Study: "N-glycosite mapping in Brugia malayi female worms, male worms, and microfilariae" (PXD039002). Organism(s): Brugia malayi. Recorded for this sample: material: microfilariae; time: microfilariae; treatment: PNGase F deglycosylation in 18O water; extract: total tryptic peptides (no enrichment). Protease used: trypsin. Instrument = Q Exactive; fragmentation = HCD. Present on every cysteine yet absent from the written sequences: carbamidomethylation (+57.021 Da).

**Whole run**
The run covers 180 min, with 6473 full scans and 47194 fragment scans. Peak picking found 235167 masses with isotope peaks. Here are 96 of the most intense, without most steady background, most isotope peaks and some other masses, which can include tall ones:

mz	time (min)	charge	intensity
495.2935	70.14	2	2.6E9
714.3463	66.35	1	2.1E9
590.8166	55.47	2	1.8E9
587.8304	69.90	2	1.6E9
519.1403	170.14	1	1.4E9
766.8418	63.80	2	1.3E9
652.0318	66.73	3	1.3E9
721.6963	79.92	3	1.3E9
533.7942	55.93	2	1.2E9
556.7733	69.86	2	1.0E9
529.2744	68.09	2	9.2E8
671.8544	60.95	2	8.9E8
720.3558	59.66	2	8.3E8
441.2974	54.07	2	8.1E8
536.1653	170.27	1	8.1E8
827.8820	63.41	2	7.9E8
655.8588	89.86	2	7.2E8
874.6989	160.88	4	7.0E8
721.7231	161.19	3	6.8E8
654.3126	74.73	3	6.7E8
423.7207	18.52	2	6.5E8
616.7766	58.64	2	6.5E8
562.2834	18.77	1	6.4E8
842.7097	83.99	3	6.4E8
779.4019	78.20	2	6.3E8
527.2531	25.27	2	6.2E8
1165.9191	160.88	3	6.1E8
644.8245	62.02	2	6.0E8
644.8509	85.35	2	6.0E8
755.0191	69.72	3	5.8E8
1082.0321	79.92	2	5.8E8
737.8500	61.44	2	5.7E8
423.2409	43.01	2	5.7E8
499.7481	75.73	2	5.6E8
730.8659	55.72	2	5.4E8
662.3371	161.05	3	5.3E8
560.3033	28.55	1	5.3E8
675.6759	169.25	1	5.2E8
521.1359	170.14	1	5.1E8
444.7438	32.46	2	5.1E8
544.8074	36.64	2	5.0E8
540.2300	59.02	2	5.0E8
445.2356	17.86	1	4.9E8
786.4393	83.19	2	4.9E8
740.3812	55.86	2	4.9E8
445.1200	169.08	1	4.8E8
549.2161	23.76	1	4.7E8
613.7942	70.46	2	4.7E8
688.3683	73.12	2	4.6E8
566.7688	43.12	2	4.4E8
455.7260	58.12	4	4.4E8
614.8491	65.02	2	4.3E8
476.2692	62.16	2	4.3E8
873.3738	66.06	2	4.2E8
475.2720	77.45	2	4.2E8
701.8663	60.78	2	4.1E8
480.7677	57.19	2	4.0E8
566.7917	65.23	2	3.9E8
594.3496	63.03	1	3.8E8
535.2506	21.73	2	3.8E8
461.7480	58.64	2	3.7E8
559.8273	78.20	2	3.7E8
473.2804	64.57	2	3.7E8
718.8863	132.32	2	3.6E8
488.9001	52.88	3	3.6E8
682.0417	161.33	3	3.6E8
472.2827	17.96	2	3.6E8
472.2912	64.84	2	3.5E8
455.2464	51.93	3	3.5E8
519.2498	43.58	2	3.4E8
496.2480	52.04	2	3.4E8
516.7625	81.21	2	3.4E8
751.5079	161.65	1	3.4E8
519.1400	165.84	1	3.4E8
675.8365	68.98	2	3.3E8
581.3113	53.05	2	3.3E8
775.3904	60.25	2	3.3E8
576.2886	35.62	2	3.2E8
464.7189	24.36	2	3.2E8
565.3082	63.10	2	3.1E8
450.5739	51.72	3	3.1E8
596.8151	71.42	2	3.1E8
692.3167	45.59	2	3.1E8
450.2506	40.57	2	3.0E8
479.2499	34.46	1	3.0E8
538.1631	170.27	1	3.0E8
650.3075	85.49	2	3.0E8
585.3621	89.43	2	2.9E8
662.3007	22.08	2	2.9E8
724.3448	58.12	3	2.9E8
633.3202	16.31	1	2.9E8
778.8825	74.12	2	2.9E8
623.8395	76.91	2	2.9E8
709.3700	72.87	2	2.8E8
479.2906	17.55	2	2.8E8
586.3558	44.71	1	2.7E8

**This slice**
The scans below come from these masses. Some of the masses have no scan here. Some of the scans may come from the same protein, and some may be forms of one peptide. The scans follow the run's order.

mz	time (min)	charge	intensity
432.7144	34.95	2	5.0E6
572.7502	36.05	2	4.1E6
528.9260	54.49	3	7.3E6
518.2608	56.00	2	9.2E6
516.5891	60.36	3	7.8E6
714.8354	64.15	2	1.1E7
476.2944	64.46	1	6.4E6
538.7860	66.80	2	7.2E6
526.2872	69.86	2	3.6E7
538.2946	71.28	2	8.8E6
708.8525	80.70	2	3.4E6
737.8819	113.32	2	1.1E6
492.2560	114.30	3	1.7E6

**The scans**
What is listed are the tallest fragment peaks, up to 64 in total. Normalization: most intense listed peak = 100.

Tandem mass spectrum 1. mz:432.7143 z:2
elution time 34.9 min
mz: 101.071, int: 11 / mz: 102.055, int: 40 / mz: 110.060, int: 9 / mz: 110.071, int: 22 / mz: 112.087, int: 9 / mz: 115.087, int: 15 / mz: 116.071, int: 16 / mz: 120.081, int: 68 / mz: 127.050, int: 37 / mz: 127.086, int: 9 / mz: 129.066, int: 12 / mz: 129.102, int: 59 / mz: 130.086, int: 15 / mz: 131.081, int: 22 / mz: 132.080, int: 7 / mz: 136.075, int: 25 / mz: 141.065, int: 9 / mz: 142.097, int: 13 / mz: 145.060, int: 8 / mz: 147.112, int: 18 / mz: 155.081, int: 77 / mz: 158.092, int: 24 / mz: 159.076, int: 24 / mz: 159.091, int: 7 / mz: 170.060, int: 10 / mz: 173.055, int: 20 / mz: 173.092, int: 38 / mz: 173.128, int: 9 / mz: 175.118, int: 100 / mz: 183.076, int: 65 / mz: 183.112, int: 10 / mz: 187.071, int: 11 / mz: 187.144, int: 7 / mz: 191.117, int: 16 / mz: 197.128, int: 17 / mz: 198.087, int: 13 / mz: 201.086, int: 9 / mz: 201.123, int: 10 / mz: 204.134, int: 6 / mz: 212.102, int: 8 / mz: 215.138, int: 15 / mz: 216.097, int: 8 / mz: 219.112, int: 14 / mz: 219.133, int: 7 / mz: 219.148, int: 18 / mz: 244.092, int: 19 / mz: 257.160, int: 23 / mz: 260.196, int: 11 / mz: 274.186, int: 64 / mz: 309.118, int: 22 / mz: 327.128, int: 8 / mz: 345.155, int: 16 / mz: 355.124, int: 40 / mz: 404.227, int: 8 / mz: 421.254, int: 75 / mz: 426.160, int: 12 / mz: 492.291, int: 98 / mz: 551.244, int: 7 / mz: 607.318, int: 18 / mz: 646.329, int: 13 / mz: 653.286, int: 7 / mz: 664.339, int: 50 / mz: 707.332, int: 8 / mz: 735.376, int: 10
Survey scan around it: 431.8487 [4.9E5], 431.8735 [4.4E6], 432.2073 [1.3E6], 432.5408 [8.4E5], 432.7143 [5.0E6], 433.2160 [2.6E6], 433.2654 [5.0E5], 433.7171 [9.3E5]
Fragment ions: {"175.118": "y1 +R", "274.186": "y2 +V", "421.254": "y3 +F", "492.291": "y4 +A", "607.318": "y5 +D", "664.339": "y6 +G", "735.376": "y7 +A", "201.086": "b2 +EA", "158.092": "y1-NH3", "257.160": "y2-NH3", "404.227": "y3-NH3", "646.329": "y6-H2O", "183.076": "b2-H2O", "355.124": "b4-H2O", "426.160": "b5-H2O", "102.055": "a1", "173.092": "a2", "101.071": "internal AG-CO", "129.066": "internal AG", "145.060": "internal GD-CO", "159.076": "internal DA-CO", "173.055": "internal GD", "187.071": "internal DA", "191.117": "internal AF-CO", "219.112": "internal AF", "244.092": "internal AGD", "112.087": "Imm-R-NH3", "120.081": "Imm-F"}
First choice: EAGDAFVR
Confidence: secure

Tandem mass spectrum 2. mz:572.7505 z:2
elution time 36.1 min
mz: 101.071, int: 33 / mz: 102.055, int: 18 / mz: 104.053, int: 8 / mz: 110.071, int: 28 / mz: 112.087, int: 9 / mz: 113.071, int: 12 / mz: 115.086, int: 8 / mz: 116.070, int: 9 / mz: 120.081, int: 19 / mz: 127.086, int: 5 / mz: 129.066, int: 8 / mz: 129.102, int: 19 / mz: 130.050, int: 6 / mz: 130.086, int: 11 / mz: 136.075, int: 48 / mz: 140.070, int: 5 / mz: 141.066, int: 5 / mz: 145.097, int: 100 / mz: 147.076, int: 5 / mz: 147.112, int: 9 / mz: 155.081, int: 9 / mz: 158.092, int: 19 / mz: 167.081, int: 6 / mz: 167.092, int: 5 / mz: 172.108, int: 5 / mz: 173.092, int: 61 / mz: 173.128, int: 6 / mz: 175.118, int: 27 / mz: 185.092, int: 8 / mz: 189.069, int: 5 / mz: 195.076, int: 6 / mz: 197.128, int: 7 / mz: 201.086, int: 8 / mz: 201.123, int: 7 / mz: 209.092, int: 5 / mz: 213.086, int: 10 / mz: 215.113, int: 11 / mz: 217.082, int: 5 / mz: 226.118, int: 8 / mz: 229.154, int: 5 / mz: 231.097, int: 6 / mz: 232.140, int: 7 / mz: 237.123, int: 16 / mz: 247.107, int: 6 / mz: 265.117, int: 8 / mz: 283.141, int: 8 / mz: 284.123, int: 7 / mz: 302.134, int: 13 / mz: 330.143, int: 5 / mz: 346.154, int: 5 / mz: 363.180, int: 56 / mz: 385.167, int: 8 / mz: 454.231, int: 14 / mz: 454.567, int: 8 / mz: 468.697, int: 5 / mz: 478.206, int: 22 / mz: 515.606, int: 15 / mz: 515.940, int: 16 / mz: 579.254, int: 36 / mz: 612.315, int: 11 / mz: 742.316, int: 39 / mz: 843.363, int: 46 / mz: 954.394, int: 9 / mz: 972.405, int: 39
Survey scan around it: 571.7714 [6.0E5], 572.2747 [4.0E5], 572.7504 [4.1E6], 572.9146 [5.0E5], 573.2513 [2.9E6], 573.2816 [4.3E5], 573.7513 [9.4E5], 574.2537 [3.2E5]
Fragment ions: {"175.118": "y1 +R", "232.140": "y2 +G", "363.180": "y3 +M", "478.206": "y4 +D", "579.254": "y5 +T", "742.316": "y6 +Y", "843.363": "y7 +T", "972.405": "y8 +E", "173.092": "b2 +TA", "302.134": "b3 +E", "158.092": "y1-NH3", "215.113": "y2-NH3", "346.154": "y3-NH3", "954.394": "y8-H2O", "155.081": "b2-H2O", "284.123": "b3-H2O", "385.167": "b4-H2O", "145.097": "a2", "189.069": "internal MG", "201.086": "internal AE", "213.086": "internal ET-H2O", "217.082": "internal TD", "231.097": "internal ET", "237.123": "internal TY-CO", "247.107": "internal TY-H2O", "265.117": "internal TY", "102.055": "Imm-E", "104.053": "Imm-M", "112.087": "Imm-R-NH3", "136.075": "Imm-Y"}
First choice: TAETYTDMGR
Confidence: secure

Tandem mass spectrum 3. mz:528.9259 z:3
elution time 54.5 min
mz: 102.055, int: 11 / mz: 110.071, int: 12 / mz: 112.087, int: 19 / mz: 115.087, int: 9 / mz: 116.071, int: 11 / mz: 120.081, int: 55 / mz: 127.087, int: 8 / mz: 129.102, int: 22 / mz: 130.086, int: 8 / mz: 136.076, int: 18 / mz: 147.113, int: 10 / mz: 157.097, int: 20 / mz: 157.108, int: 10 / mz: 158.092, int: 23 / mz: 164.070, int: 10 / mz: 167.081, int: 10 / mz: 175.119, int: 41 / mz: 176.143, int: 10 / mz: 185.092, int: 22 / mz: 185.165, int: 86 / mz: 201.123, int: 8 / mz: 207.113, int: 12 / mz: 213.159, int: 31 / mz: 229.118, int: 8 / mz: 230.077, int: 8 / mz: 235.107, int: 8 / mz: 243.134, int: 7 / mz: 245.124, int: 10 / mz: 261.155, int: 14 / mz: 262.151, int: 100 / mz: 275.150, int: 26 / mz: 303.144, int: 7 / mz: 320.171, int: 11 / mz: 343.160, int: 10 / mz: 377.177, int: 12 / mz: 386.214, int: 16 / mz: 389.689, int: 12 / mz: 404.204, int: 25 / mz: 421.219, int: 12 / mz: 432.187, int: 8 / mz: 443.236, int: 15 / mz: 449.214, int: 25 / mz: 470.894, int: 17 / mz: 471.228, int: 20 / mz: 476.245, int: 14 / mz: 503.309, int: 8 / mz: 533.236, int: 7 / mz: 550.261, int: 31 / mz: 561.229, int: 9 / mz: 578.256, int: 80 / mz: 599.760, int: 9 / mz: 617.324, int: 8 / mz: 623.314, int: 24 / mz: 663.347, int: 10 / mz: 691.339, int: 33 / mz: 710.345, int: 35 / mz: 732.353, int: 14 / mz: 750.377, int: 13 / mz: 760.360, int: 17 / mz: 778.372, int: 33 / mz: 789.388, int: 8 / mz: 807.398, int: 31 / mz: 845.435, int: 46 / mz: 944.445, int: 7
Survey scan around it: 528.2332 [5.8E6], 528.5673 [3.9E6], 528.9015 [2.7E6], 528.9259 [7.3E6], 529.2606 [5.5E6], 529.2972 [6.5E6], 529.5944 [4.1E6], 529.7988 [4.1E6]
Fragment ions: {"175.119": "y1 +R", "262.151": "y2 +S", "377.177": "y3 +D", "476.245": "y4 +V", "623.314": "y5 +F", "710.345": "y6 +S", "807.398": "y7 +P", "404.204": "y7++", "320.171": "b2 +RY", "449.214": "b3 +E", "578.256": "b4 +E", "691.339": "b5 +I", "778.372": "b6 +S", "389.689": "b6++", "157.108": "y1-H2O", "158.092": "y1-NH3", "245.124": "y2-NH3", "789.388": "y7-H2O", "303.144": "b2-NH3", "432.187": "b3-NH3", "561.229": "b4-NH3", "760.360": "b6-H2O", "944.445": "b8-H2O", "421.219": "a3", "550.261": "a4", "663.347": "a5", "750.377": "a6", "157.097": "internal SP-CO", "167.081": "internal SP-H2O", "185.092": "internal SP", "201.123": "internal IS", "207.113": "internal SF-CO", "235.107": "internal SF", "243.134": "internal EI", "102.055": "Imm-E", "112.087": "Imm-R-NH3", "120.081": "Imm-F", "136.076": "Imm-Y"}
First choice: RYEEISPSFVDSR
Confidence: secure

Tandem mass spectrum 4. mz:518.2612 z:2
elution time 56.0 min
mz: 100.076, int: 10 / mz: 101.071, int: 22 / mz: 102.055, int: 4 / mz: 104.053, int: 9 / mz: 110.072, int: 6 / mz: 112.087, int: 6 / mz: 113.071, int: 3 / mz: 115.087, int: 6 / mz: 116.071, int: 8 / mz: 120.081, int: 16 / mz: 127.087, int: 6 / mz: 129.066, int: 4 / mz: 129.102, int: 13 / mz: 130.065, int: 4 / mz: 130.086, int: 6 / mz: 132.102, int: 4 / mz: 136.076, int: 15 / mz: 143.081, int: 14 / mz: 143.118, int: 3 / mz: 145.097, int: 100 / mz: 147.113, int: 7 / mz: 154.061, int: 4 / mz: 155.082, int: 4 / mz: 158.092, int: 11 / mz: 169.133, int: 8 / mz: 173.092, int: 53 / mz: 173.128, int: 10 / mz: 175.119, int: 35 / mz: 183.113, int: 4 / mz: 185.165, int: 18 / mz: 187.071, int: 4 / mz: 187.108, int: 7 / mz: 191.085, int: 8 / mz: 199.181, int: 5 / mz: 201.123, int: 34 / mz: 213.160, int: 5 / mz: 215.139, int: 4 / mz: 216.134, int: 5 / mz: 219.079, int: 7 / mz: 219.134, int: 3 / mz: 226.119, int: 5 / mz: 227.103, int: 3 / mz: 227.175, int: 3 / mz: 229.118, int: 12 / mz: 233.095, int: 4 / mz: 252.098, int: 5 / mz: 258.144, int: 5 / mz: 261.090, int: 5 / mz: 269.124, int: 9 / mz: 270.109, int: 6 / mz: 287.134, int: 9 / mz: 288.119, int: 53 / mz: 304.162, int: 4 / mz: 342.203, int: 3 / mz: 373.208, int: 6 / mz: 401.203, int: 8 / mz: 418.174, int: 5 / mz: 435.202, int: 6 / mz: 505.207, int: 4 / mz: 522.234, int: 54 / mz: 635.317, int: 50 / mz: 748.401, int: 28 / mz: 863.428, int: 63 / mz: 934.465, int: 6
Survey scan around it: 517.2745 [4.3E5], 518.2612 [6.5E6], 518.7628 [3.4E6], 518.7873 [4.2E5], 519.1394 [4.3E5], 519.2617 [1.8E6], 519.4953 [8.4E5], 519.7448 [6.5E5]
Fragment ions: {"175.119": "y1 +R", "304.162": "y2 +E", "435.202": "y3 +M", "522.234": "y4 +S", "635.317": "y5 +L", "748.401": "y6 +L", "863.428": "y7 +D", "934.465": "y8 +A", "173.092": "b2 +TA", "288.119": "b3 +D", "401.203": "b4 +L", "158.092": "y1-NH3", "287.134": "y2-NH3", "418.174": "y3-NH3", "505.207": "y4-NH3", "155.082": "b2-H2O", "270.109": "b3-H2O", "145.097": "a2", "373.208": "a4", "173.128": "internal LS-CO", "183.113": "internal LS-H2O", "187.071": "internal AD", "191.085": "internal SM-CO", "199.181": "internal LL-CO", "201.123": "internal LS", "219.079": "internal SM", "227.175": "internal LL", "229.118": "internal DL", "233.095": "internal ME-CO", "261.090": "internal ME", "342.203": "internal DLL", "102.055": "Imm-E", "104.053": "Imm-M", "112.087": "Imm-R-NH3"}
First choice: TADLLSMER
Confidence: secure

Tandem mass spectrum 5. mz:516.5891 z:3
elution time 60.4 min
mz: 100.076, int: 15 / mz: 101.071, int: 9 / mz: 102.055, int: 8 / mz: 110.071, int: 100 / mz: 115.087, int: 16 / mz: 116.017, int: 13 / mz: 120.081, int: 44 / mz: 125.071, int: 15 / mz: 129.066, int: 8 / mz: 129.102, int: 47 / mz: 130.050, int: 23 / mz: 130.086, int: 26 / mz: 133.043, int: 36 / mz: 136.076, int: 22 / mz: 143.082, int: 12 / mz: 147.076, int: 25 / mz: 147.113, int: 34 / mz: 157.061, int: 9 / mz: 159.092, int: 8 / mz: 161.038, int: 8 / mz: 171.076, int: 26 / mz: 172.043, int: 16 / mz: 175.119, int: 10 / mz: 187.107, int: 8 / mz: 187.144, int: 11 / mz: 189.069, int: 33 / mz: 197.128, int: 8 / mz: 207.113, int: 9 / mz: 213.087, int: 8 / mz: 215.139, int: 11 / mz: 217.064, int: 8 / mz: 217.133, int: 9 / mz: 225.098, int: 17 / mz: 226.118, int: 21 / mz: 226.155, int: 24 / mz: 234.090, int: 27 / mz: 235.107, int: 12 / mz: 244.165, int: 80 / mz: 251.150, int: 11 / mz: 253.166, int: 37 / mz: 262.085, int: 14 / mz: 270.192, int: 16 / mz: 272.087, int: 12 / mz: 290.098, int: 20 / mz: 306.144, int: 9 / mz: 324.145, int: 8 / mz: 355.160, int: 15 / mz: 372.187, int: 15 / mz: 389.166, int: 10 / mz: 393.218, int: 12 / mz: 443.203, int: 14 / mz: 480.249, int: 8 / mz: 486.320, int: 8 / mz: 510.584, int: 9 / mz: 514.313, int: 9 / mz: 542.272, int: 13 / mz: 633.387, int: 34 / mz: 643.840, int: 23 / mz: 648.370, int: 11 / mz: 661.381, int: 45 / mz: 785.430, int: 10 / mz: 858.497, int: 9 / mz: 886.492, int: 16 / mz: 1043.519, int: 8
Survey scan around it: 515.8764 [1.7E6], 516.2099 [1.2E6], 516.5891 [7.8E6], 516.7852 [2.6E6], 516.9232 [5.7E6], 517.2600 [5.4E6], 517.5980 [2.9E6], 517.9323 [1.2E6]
Fragment ions: {"147.113": "y1 +K", "244.165": "y2 +P", "648.370": "y6", "785.430": "y7 +H", "393.218": "y7++", "643.840": "y12++", "262.085": "b2 +CT", "129.102": "y1-H2O", "130.086": "y1-NH3", "226.155": "y2-H2O", "133.043": "a1", "234.090": "a2", "510.584": "parent-H2O+++", "272.087": "internal SSD-H2O", "290.098": "internal SSD", "306.144": "internal SFA", "389.166": "internal SSDV", "443.203": "internal HSFA", "110.071": "Imm-H", "120.081": "Imm-F"}
First choice: CTSSDVIHSFAVPK
Confidence: probable

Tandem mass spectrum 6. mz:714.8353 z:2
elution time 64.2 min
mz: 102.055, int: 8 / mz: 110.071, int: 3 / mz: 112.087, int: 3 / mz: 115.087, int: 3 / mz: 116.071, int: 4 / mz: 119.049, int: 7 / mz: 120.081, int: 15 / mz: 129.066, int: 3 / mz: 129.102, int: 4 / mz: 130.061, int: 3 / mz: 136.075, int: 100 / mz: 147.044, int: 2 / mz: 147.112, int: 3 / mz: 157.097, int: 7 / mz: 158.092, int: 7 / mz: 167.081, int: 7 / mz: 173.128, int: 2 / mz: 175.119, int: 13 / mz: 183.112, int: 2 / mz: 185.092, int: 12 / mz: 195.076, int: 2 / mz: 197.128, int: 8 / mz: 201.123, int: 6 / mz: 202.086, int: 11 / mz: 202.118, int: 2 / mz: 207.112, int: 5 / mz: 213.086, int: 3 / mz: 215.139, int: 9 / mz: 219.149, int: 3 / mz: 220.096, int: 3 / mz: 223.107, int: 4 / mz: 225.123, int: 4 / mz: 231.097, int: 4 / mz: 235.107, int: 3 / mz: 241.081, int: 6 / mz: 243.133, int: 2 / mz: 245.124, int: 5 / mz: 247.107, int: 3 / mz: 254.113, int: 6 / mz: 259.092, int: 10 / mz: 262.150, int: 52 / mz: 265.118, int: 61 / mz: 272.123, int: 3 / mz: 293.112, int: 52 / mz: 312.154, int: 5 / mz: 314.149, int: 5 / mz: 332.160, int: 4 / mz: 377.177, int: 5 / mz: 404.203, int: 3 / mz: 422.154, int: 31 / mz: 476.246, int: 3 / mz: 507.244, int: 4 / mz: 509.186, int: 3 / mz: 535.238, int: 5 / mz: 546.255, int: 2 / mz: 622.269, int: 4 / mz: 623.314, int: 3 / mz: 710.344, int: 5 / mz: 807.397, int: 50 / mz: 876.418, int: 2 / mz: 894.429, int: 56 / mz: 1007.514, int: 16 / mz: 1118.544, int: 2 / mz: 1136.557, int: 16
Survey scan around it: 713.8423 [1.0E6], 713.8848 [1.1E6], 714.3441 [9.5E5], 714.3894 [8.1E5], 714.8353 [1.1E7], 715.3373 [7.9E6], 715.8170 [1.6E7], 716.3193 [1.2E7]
Compared with scan 3, the neutral mass is about 156.10 Da lighter. Shared peaks include that scan's y1, y2, y3, y4, y5, y6, y7 and y7++. Shifted by that mass: scan 3's b3 to 293.112 (b2 here), b4 to 422.154 (b3 here), b5 to 535.238 (b4 here), b6 to 622.269 (b5 here).
Fragment ions: {"175.119": "y1 +R", "262.150": "y2 +S", "377.177": "y3 +D", "476.246": "y4 +V", "623.314": "y5 +F", "710.344": "y6 +S", "807.397": "y7 +P", "404.203": "y7++", "894.429": "y8 +S", "1007.514": "y9 +I", "1136.557": "y10 +E", "293.112": "b2 +YE", "422.154": "b3 +E", "535.238": "b4 +I", "622.269": "b5 +S", "158.092": "y1-NH3", "245.124": "y2-NH3", "876.418": "y8-H2O", "1118.544": "y10-H2O", "265.118": "a2", "507.244": "a4", "157.097": "internal SP-CO", "167.081": "internal SP-H2O", "173.128": "internal IS-CO", "183.112": "internal IS-H2O", "185.092": "internal SP", "201.123": "internal IS", "207.112": "internal SF-CO", "215.139": "internal EI-CO", "225.123": "internal EI-H2O", "231.097": "internal EE-CO", "235.107": "internal SF", "241.081": "internal EE-H2O", "243.133": "internal EI", "254.113": "internal SPS-H2O", "259.092": "internal EE", "272.123": "internal SPS", "314.149": "internal PSF-H2O", "332.160": "internal PSF", "546.255": "internal PSFVD", "102.055": "Imm-E", "112.087": "Imm-R-NH3", "120.081": "Imm-F", "136.075": "Imm-Y"}
First choice: YEEISPSFVDSR
Confidence: secure

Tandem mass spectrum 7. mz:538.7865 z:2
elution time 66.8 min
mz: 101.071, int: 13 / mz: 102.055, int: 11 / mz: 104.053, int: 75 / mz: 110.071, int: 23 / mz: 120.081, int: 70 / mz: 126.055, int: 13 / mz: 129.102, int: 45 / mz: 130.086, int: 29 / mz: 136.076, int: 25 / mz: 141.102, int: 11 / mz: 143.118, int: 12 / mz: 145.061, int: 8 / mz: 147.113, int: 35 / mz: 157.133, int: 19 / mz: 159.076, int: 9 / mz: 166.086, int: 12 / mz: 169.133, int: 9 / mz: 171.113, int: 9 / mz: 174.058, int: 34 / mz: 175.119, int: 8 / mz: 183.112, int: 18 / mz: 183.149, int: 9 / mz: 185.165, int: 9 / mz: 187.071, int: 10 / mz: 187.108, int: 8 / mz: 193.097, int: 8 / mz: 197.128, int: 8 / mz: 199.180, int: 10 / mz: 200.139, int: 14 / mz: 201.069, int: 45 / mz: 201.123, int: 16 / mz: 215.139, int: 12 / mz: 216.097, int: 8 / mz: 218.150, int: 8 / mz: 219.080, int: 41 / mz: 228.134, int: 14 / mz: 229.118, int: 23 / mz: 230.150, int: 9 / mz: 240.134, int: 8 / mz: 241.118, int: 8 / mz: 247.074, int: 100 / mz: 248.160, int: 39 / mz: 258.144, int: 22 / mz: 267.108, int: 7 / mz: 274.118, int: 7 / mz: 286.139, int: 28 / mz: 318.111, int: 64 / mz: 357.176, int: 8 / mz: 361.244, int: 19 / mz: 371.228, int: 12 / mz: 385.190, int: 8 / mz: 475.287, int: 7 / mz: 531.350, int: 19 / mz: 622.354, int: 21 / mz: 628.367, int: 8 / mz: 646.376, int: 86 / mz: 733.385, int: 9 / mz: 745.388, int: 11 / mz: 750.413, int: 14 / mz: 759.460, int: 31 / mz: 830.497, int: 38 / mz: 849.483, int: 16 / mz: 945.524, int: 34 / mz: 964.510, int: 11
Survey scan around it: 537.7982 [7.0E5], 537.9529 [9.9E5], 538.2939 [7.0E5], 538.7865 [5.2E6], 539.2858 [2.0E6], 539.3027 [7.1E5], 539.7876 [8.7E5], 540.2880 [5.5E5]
Fragment ions: {"147.113": "y1 +K", "248.160": "y2 +T", "361.244": "y3 +L", "531.350": "y5 +GL", "646.376": "y6 +N[Deamidated]", "759.460": "y7 +L", "830.497": "y8 +A", "945.524": "y9 +D", "247.074": "b2 +MD", "318.111": "b3 +A", "129.102": "y1-H2O", "130.086": "y1-NH3", "230.150": "y2-H2O", "628.367": "y6-H2O", "371.228": "y7-H2O++", "219.080": "a2", "143.118": "internal GL-CO", "159.076": "internal DA-CO", "171.113": "internal GL", "187.071": "internal DA", "197.128": "internal LT-H2O", "201.123": "internal LN[Deamidated]-CO", "215.139": "internal LT", "229.118": "internal LN[Deamidated]", "286.139": "internal LN[Deamidated]G", "357.176": "internal ALN[Deamidated]G", "104.053": "Imm-M"}
First choice: MDALN[Deamidated]GLLTK
Confidence: secure

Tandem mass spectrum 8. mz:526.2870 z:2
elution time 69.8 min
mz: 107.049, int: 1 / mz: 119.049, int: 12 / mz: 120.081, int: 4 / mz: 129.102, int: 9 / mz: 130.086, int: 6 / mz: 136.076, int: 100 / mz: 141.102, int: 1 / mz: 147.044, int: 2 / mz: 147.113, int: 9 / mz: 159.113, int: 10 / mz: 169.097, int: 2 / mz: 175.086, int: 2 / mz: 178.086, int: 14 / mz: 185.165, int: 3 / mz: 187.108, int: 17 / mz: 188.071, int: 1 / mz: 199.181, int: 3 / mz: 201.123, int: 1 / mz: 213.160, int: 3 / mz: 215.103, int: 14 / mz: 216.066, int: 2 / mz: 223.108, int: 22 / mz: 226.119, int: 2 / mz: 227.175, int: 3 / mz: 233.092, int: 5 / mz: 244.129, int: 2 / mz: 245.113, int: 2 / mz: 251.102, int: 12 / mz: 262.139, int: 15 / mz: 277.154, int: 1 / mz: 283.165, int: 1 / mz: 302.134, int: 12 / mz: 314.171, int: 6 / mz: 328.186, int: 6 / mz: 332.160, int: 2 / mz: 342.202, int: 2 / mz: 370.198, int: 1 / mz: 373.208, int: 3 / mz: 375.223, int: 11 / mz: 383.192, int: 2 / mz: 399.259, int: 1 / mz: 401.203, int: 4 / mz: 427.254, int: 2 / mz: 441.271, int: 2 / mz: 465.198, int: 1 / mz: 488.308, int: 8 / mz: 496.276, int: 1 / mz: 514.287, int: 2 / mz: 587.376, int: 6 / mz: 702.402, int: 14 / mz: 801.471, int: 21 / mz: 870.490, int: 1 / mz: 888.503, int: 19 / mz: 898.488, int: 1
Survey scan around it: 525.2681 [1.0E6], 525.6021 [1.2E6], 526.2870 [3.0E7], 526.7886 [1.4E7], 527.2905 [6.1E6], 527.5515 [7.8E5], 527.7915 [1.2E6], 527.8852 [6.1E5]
Fragment ions: {"147.113": "y1 +K", "262.139": "y2 +D", "375.223": "y3 +L", "488.308": "y4 +L", "587.376": "y5 +V", "702.402": "y6 +D", "801.471": "y7 +V", "888.503": "y8 +S", "251.102": "b2 +YS", "465.198": "b4 +VD", "129.102": "y1-H2O", "130.086": "y1-NH3", "244.129": "y2-H2O", "245.113": "y2-NH3", "870.490": "y8-H2O", "233.092": "b2-H2O", "332.160": "b3-H2O", "223.108": "a2", "159.113": "internal SV-CO", "169.097": "internal SV-H2O", "185.165": "internal VL-CO", "187.108": "internal SV", "199.181": "internal LL-CO", "213.160": "internal VL", "215.103": "internal VD", "227.175": "internal LL", "302.134": "internal SVD", "314.171": "internal VDV", "328.186": "internal DVL", "342.202": "internal LLD", "401.203": "internal SVDV", "427.254": "internal VDVL", "441.271": "internal DVLL", "136.076": "Imm-Y"}
First choice: YSVDVLLDK
Confidence: secure

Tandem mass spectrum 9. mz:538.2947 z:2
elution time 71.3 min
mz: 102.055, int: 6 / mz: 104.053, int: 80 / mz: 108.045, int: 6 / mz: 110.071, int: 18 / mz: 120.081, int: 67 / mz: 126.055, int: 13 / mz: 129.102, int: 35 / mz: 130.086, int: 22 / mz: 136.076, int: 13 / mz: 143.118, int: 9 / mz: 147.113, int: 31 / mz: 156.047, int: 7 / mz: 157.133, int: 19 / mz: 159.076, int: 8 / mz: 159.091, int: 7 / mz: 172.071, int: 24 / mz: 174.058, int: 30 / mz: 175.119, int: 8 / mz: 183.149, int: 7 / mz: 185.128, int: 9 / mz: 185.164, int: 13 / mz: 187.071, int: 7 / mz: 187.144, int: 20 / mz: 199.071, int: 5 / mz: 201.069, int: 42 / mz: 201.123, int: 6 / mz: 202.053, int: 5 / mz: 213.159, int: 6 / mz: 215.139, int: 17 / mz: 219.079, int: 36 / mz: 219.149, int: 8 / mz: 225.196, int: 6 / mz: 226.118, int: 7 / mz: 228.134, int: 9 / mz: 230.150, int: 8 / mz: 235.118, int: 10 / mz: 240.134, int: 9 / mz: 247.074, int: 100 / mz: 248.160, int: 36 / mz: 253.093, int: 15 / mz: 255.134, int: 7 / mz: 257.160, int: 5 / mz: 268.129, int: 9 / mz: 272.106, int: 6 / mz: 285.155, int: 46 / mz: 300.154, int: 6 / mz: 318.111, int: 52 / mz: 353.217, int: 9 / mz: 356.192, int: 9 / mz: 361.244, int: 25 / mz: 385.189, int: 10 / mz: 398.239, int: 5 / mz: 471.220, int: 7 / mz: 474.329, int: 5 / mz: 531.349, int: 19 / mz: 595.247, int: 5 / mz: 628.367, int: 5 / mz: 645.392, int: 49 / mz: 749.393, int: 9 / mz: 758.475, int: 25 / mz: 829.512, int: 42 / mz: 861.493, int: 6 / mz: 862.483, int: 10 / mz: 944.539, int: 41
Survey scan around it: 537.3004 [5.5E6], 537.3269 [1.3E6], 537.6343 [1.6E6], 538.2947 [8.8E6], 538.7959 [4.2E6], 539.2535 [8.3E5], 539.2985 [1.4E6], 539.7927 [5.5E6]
Relative to scan 7, the neutral mass is about 0.98 Da lighter. The peaks in common include scan 7's b2, b3, y1, y2, y3 and y5. Moved by the same mass: that scan's y6 to 645.392, y7 to 758.475, y8 to 829.512, y9 to 944.539.
Fragment ions: {"147.113": "y1 +K", "248.160": "y2 +T", "361.244": "y3 +L", "474.329": "y4 +L", "531.349": "y5 +G", "645.392": "y6 +N", "758.475": "y7 +L", "829.512": "y8 +A", "944.539": "y9 +D", "247.074": "b2 +MD", "318.111": "b3 +A", "129.102": "y1-H2O", "130.086": "y1-NH3", "230.150": "y2-H2O", "628.367": "y6-NH3", "219.079": "a2", "157.133": "internal AL-CO", "159.076": "internal DA-CO", "172.071": "internal NG", "185.128": "internal AL", "187.071": "internal DA", "187.144": "internal LT-CO", "215.139": "internal LT", "228.134": "internal LN", "285.155": "internal LNG", "300.154": "internal DAL", "356.192": "internal ALNG", "398.239": "internal LNGL", "104.053": "Imm-M"}
First choice: MDALNGLLTK
Confidence: secure

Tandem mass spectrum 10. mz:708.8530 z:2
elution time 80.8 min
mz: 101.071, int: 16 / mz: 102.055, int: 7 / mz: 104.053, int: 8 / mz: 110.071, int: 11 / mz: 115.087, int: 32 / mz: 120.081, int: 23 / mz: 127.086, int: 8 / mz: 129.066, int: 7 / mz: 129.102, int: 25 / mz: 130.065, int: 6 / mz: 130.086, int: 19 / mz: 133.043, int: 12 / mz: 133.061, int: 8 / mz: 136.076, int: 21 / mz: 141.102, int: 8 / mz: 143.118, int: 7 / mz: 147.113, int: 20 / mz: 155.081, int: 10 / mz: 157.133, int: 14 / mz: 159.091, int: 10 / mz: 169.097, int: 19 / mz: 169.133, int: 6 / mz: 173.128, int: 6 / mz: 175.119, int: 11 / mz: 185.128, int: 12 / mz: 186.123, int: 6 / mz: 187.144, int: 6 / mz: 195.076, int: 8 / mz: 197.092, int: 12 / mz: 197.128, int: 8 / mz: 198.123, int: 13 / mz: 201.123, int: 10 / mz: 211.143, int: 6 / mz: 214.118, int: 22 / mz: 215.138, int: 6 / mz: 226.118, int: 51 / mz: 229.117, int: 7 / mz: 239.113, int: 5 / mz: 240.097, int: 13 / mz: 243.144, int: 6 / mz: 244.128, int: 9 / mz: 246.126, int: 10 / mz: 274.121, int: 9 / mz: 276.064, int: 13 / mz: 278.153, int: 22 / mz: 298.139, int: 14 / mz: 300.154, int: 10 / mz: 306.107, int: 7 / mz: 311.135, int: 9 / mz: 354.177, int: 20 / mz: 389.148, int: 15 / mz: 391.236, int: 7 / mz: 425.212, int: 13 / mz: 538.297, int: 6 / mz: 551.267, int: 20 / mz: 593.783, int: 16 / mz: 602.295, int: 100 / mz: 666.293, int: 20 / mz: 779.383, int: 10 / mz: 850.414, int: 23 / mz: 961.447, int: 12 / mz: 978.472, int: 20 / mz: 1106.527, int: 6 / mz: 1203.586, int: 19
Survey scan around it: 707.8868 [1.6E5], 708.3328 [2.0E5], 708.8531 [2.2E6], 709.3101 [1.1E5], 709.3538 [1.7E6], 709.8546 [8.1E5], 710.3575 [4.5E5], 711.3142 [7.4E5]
Fragment ions: {"147.113": "y1 +K", "278.153": "y2 +M", "391.236": "y3 +L", "551.267": "y4 +C", "666.293": "y5 +D", "779.383": "y6 +I", "850.414": "y7 +A", "978.472": "y8 +Q", "1106.527": "y9 +Q", "1203.586": "y10 +P", "602.295": "y10++", "214.118": "b2 +VN", "129.102": "y1-H2O", "130.086": "y1-NH3", "961.447": "y8-NH3", "593.783": "y10-NH3++", "197.092": "b2-NH3", "186.123": "a2", "300.154": "internal AID", "354.177": "internal PQQ", "389.148": "internal IDC", "425.212": "internal PQQA", "538.297": "internal PQQAI", "101.071": "Imm-Q", "104.053": "Imm-M", "133.043": "Imm-C(cam)"}
First choice: VNPQQAIDCLMK
Confidence: secure

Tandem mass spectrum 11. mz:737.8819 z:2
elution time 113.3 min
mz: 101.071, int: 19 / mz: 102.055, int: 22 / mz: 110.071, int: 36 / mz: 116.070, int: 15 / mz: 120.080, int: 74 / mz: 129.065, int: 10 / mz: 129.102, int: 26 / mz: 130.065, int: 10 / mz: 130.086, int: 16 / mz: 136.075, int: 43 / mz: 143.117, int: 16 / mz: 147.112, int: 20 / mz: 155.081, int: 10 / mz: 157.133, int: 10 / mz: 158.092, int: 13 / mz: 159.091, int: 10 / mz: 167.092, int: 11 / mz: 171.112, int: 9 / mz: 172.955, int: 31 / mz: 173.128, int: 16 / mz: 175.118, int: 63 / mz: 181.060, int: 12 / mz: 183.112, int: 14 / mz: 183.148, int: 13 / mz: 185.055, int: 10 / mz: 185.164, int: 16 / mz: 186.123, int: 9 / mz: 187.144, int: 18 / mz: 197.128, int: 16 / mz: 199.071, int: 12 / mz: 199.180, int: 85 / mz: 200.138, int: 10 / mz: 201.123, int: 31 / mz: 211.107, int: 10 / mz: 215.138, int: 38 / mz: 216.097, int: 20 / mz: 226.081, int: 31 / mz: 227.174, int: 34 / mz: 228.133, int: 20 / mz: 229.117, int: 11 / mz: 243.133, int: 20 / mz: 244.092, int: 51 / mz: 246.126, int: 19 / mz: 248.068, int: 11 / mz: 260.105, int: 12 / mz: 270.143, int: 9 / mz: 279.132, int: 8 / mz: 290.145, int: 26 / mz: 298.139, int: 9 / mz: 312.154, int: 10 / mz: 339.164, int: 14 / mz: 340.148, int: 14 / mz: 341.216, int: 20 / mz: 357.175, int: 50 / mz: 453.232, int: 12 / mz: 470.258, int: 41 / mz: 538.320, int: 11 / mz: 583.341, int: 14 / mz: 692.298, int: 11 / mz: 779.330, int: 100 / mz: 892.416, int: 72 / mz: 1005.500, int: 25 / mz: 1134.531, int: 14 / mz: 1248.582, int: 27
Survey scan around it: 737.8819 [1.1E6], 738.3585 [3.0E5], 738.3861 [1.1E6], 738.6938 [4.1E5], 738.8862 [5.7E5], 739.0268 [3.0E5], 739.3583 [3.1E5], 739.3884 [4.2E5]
Fragment ions: {"175.118": "y1 +R", "290.145": "y2 +D", "692.298": "y5 +CLE", "779.330": "y6 +S", "892.416": "y7 +I", "1005.500": "y8 +L", "1134.531": "y9 +E", "1248.582": "y10 +N", "227.174": "b2 +LI", "341.216": "b3 +N", "470.258": "b4 +E", "583.341": "b5 +L", "158.092": "y1-NH3", "453.232": "b4-NH3", "199.180": "a2", "339.164": "internal INE-H2O", "357.175": "internal INE", "102.055": "Imm-E"}
First choice: LINELISCLEDR
Confidence: secure

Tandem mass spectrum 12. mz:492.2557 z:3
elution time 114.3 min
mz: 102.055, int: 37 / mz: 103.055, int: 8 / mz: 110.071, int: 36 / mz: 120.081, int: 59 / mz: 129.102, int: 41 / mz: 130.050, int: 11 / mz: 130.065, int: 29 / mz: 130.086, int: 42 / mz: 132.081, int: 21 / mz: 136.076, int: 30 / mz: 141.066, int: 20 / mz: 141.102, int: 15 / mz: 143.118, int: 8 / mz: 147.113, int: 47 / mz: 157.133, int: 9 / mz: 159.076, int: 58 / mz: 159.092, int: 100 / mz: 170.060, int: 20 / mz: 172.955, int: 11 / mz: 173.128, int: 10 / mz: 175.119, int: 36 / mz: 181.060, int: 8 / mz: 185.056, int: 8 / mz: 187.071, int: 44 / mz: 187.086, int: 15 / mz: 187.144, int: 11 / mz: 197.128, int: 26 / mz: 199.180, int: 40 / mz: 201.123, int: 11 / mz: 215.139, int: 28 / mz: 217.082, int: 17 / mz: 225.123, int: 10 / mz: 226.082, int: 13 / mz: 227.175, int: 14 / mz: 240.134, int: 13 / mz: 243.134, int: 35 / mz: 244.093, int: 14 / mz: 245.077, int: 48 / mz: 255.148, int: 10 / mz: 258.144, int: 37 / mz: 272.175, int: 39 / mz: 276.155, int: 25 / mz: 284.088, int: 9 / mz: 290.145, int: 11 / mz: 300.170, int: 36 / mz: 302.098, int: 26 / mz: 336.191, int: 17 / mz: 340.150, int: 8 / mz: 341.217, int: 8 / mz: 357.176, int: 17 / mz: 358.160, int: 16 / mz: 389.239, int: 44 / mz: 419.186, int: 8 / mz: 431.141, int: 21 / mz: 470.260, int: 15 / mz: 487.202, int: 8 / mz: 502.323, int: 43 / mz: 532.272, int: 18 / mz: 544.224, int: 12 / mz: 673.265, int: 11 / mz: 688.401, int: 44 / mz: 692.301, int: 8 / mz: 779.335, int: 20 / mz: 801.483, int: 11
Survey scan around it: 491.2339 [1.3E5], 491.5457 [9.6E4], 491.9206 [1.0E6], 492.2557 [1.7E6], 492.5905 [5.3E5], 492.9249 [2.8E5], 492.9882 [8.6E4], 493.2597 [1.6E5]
The same neutral mass as scan 11, in a different charge state. Recurring here: that scan's b2, b3, b4, y1, y2, y5 and y6.
Fragment ions: {"175.119": "y1 +R", "290.145": "y2 +D", "419.186": "y3 +E", "532.272": "y4 +L", "692.301": "y5 +C", "779.335": "y6 +S", "227.175": "b2 +LI", "341.217": "b3 +N", "470.260": "b4 +E", "199.180": "a2", "102.055": "Imm-E"}
First choice: LINELISCLEDR
Confidence: probable
Probable second peptide in the scan: DADELEIWILEK (3+), giving y1 147.113, b2 187.071, y2 276.155, b3 302.098, y3 389.239, b4 431.141, y4 502.323, b5 544.224, b6 673.265, y5 688.401, y6 801.483

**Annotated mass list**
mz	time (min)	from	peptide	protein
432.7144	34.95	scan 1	EAGDAFVR	Bma-snap-1
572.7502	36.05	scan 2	TAETYTDMGR	Bma-snap-1
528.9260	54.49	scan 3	RYEEISPSFVDSR	Bma-snap-1
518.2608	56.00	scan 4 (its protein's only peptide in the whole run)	TADLLSMER	bma-tmem-258 (rests on one peptide)
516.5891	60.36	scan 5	CTSSDVIHSFAVPK	cox2
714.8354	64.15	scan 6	YEEISPSFVDSR	Bma-snap-1
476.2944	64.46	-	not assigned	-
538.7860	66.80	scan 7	MDALN[Deamidated]GLLTK	cox2
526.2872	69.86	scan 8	YSVDVLLDK	Bma-rpl-27
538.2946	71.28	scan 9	MDALNGLLTK	cox2
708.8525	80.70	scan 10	VNPQQAIDCLMK	Bma-snap-1
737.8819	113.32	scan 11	LINELISCLEDR	Bma-snap-1
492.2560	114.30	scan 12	LINELISCLEDR	Bma-snap-1

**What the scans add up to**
- Scans 1, 2, 3, 6, 10, 11 and 12: 6 peptides of BMA-SNAP-1, isoform f (Bma-snap-1, A0A1P6BWA9). These scans cover residues 57-64, 93-114, 225-237 and 241-252 of its 294 residues.
- Scans 5, 7 and 9: 2 peptides of cytochrome-c oxidase (cox2, Q8HN46). These scans cover residues 157-170 and 175-184 of its 232 residues.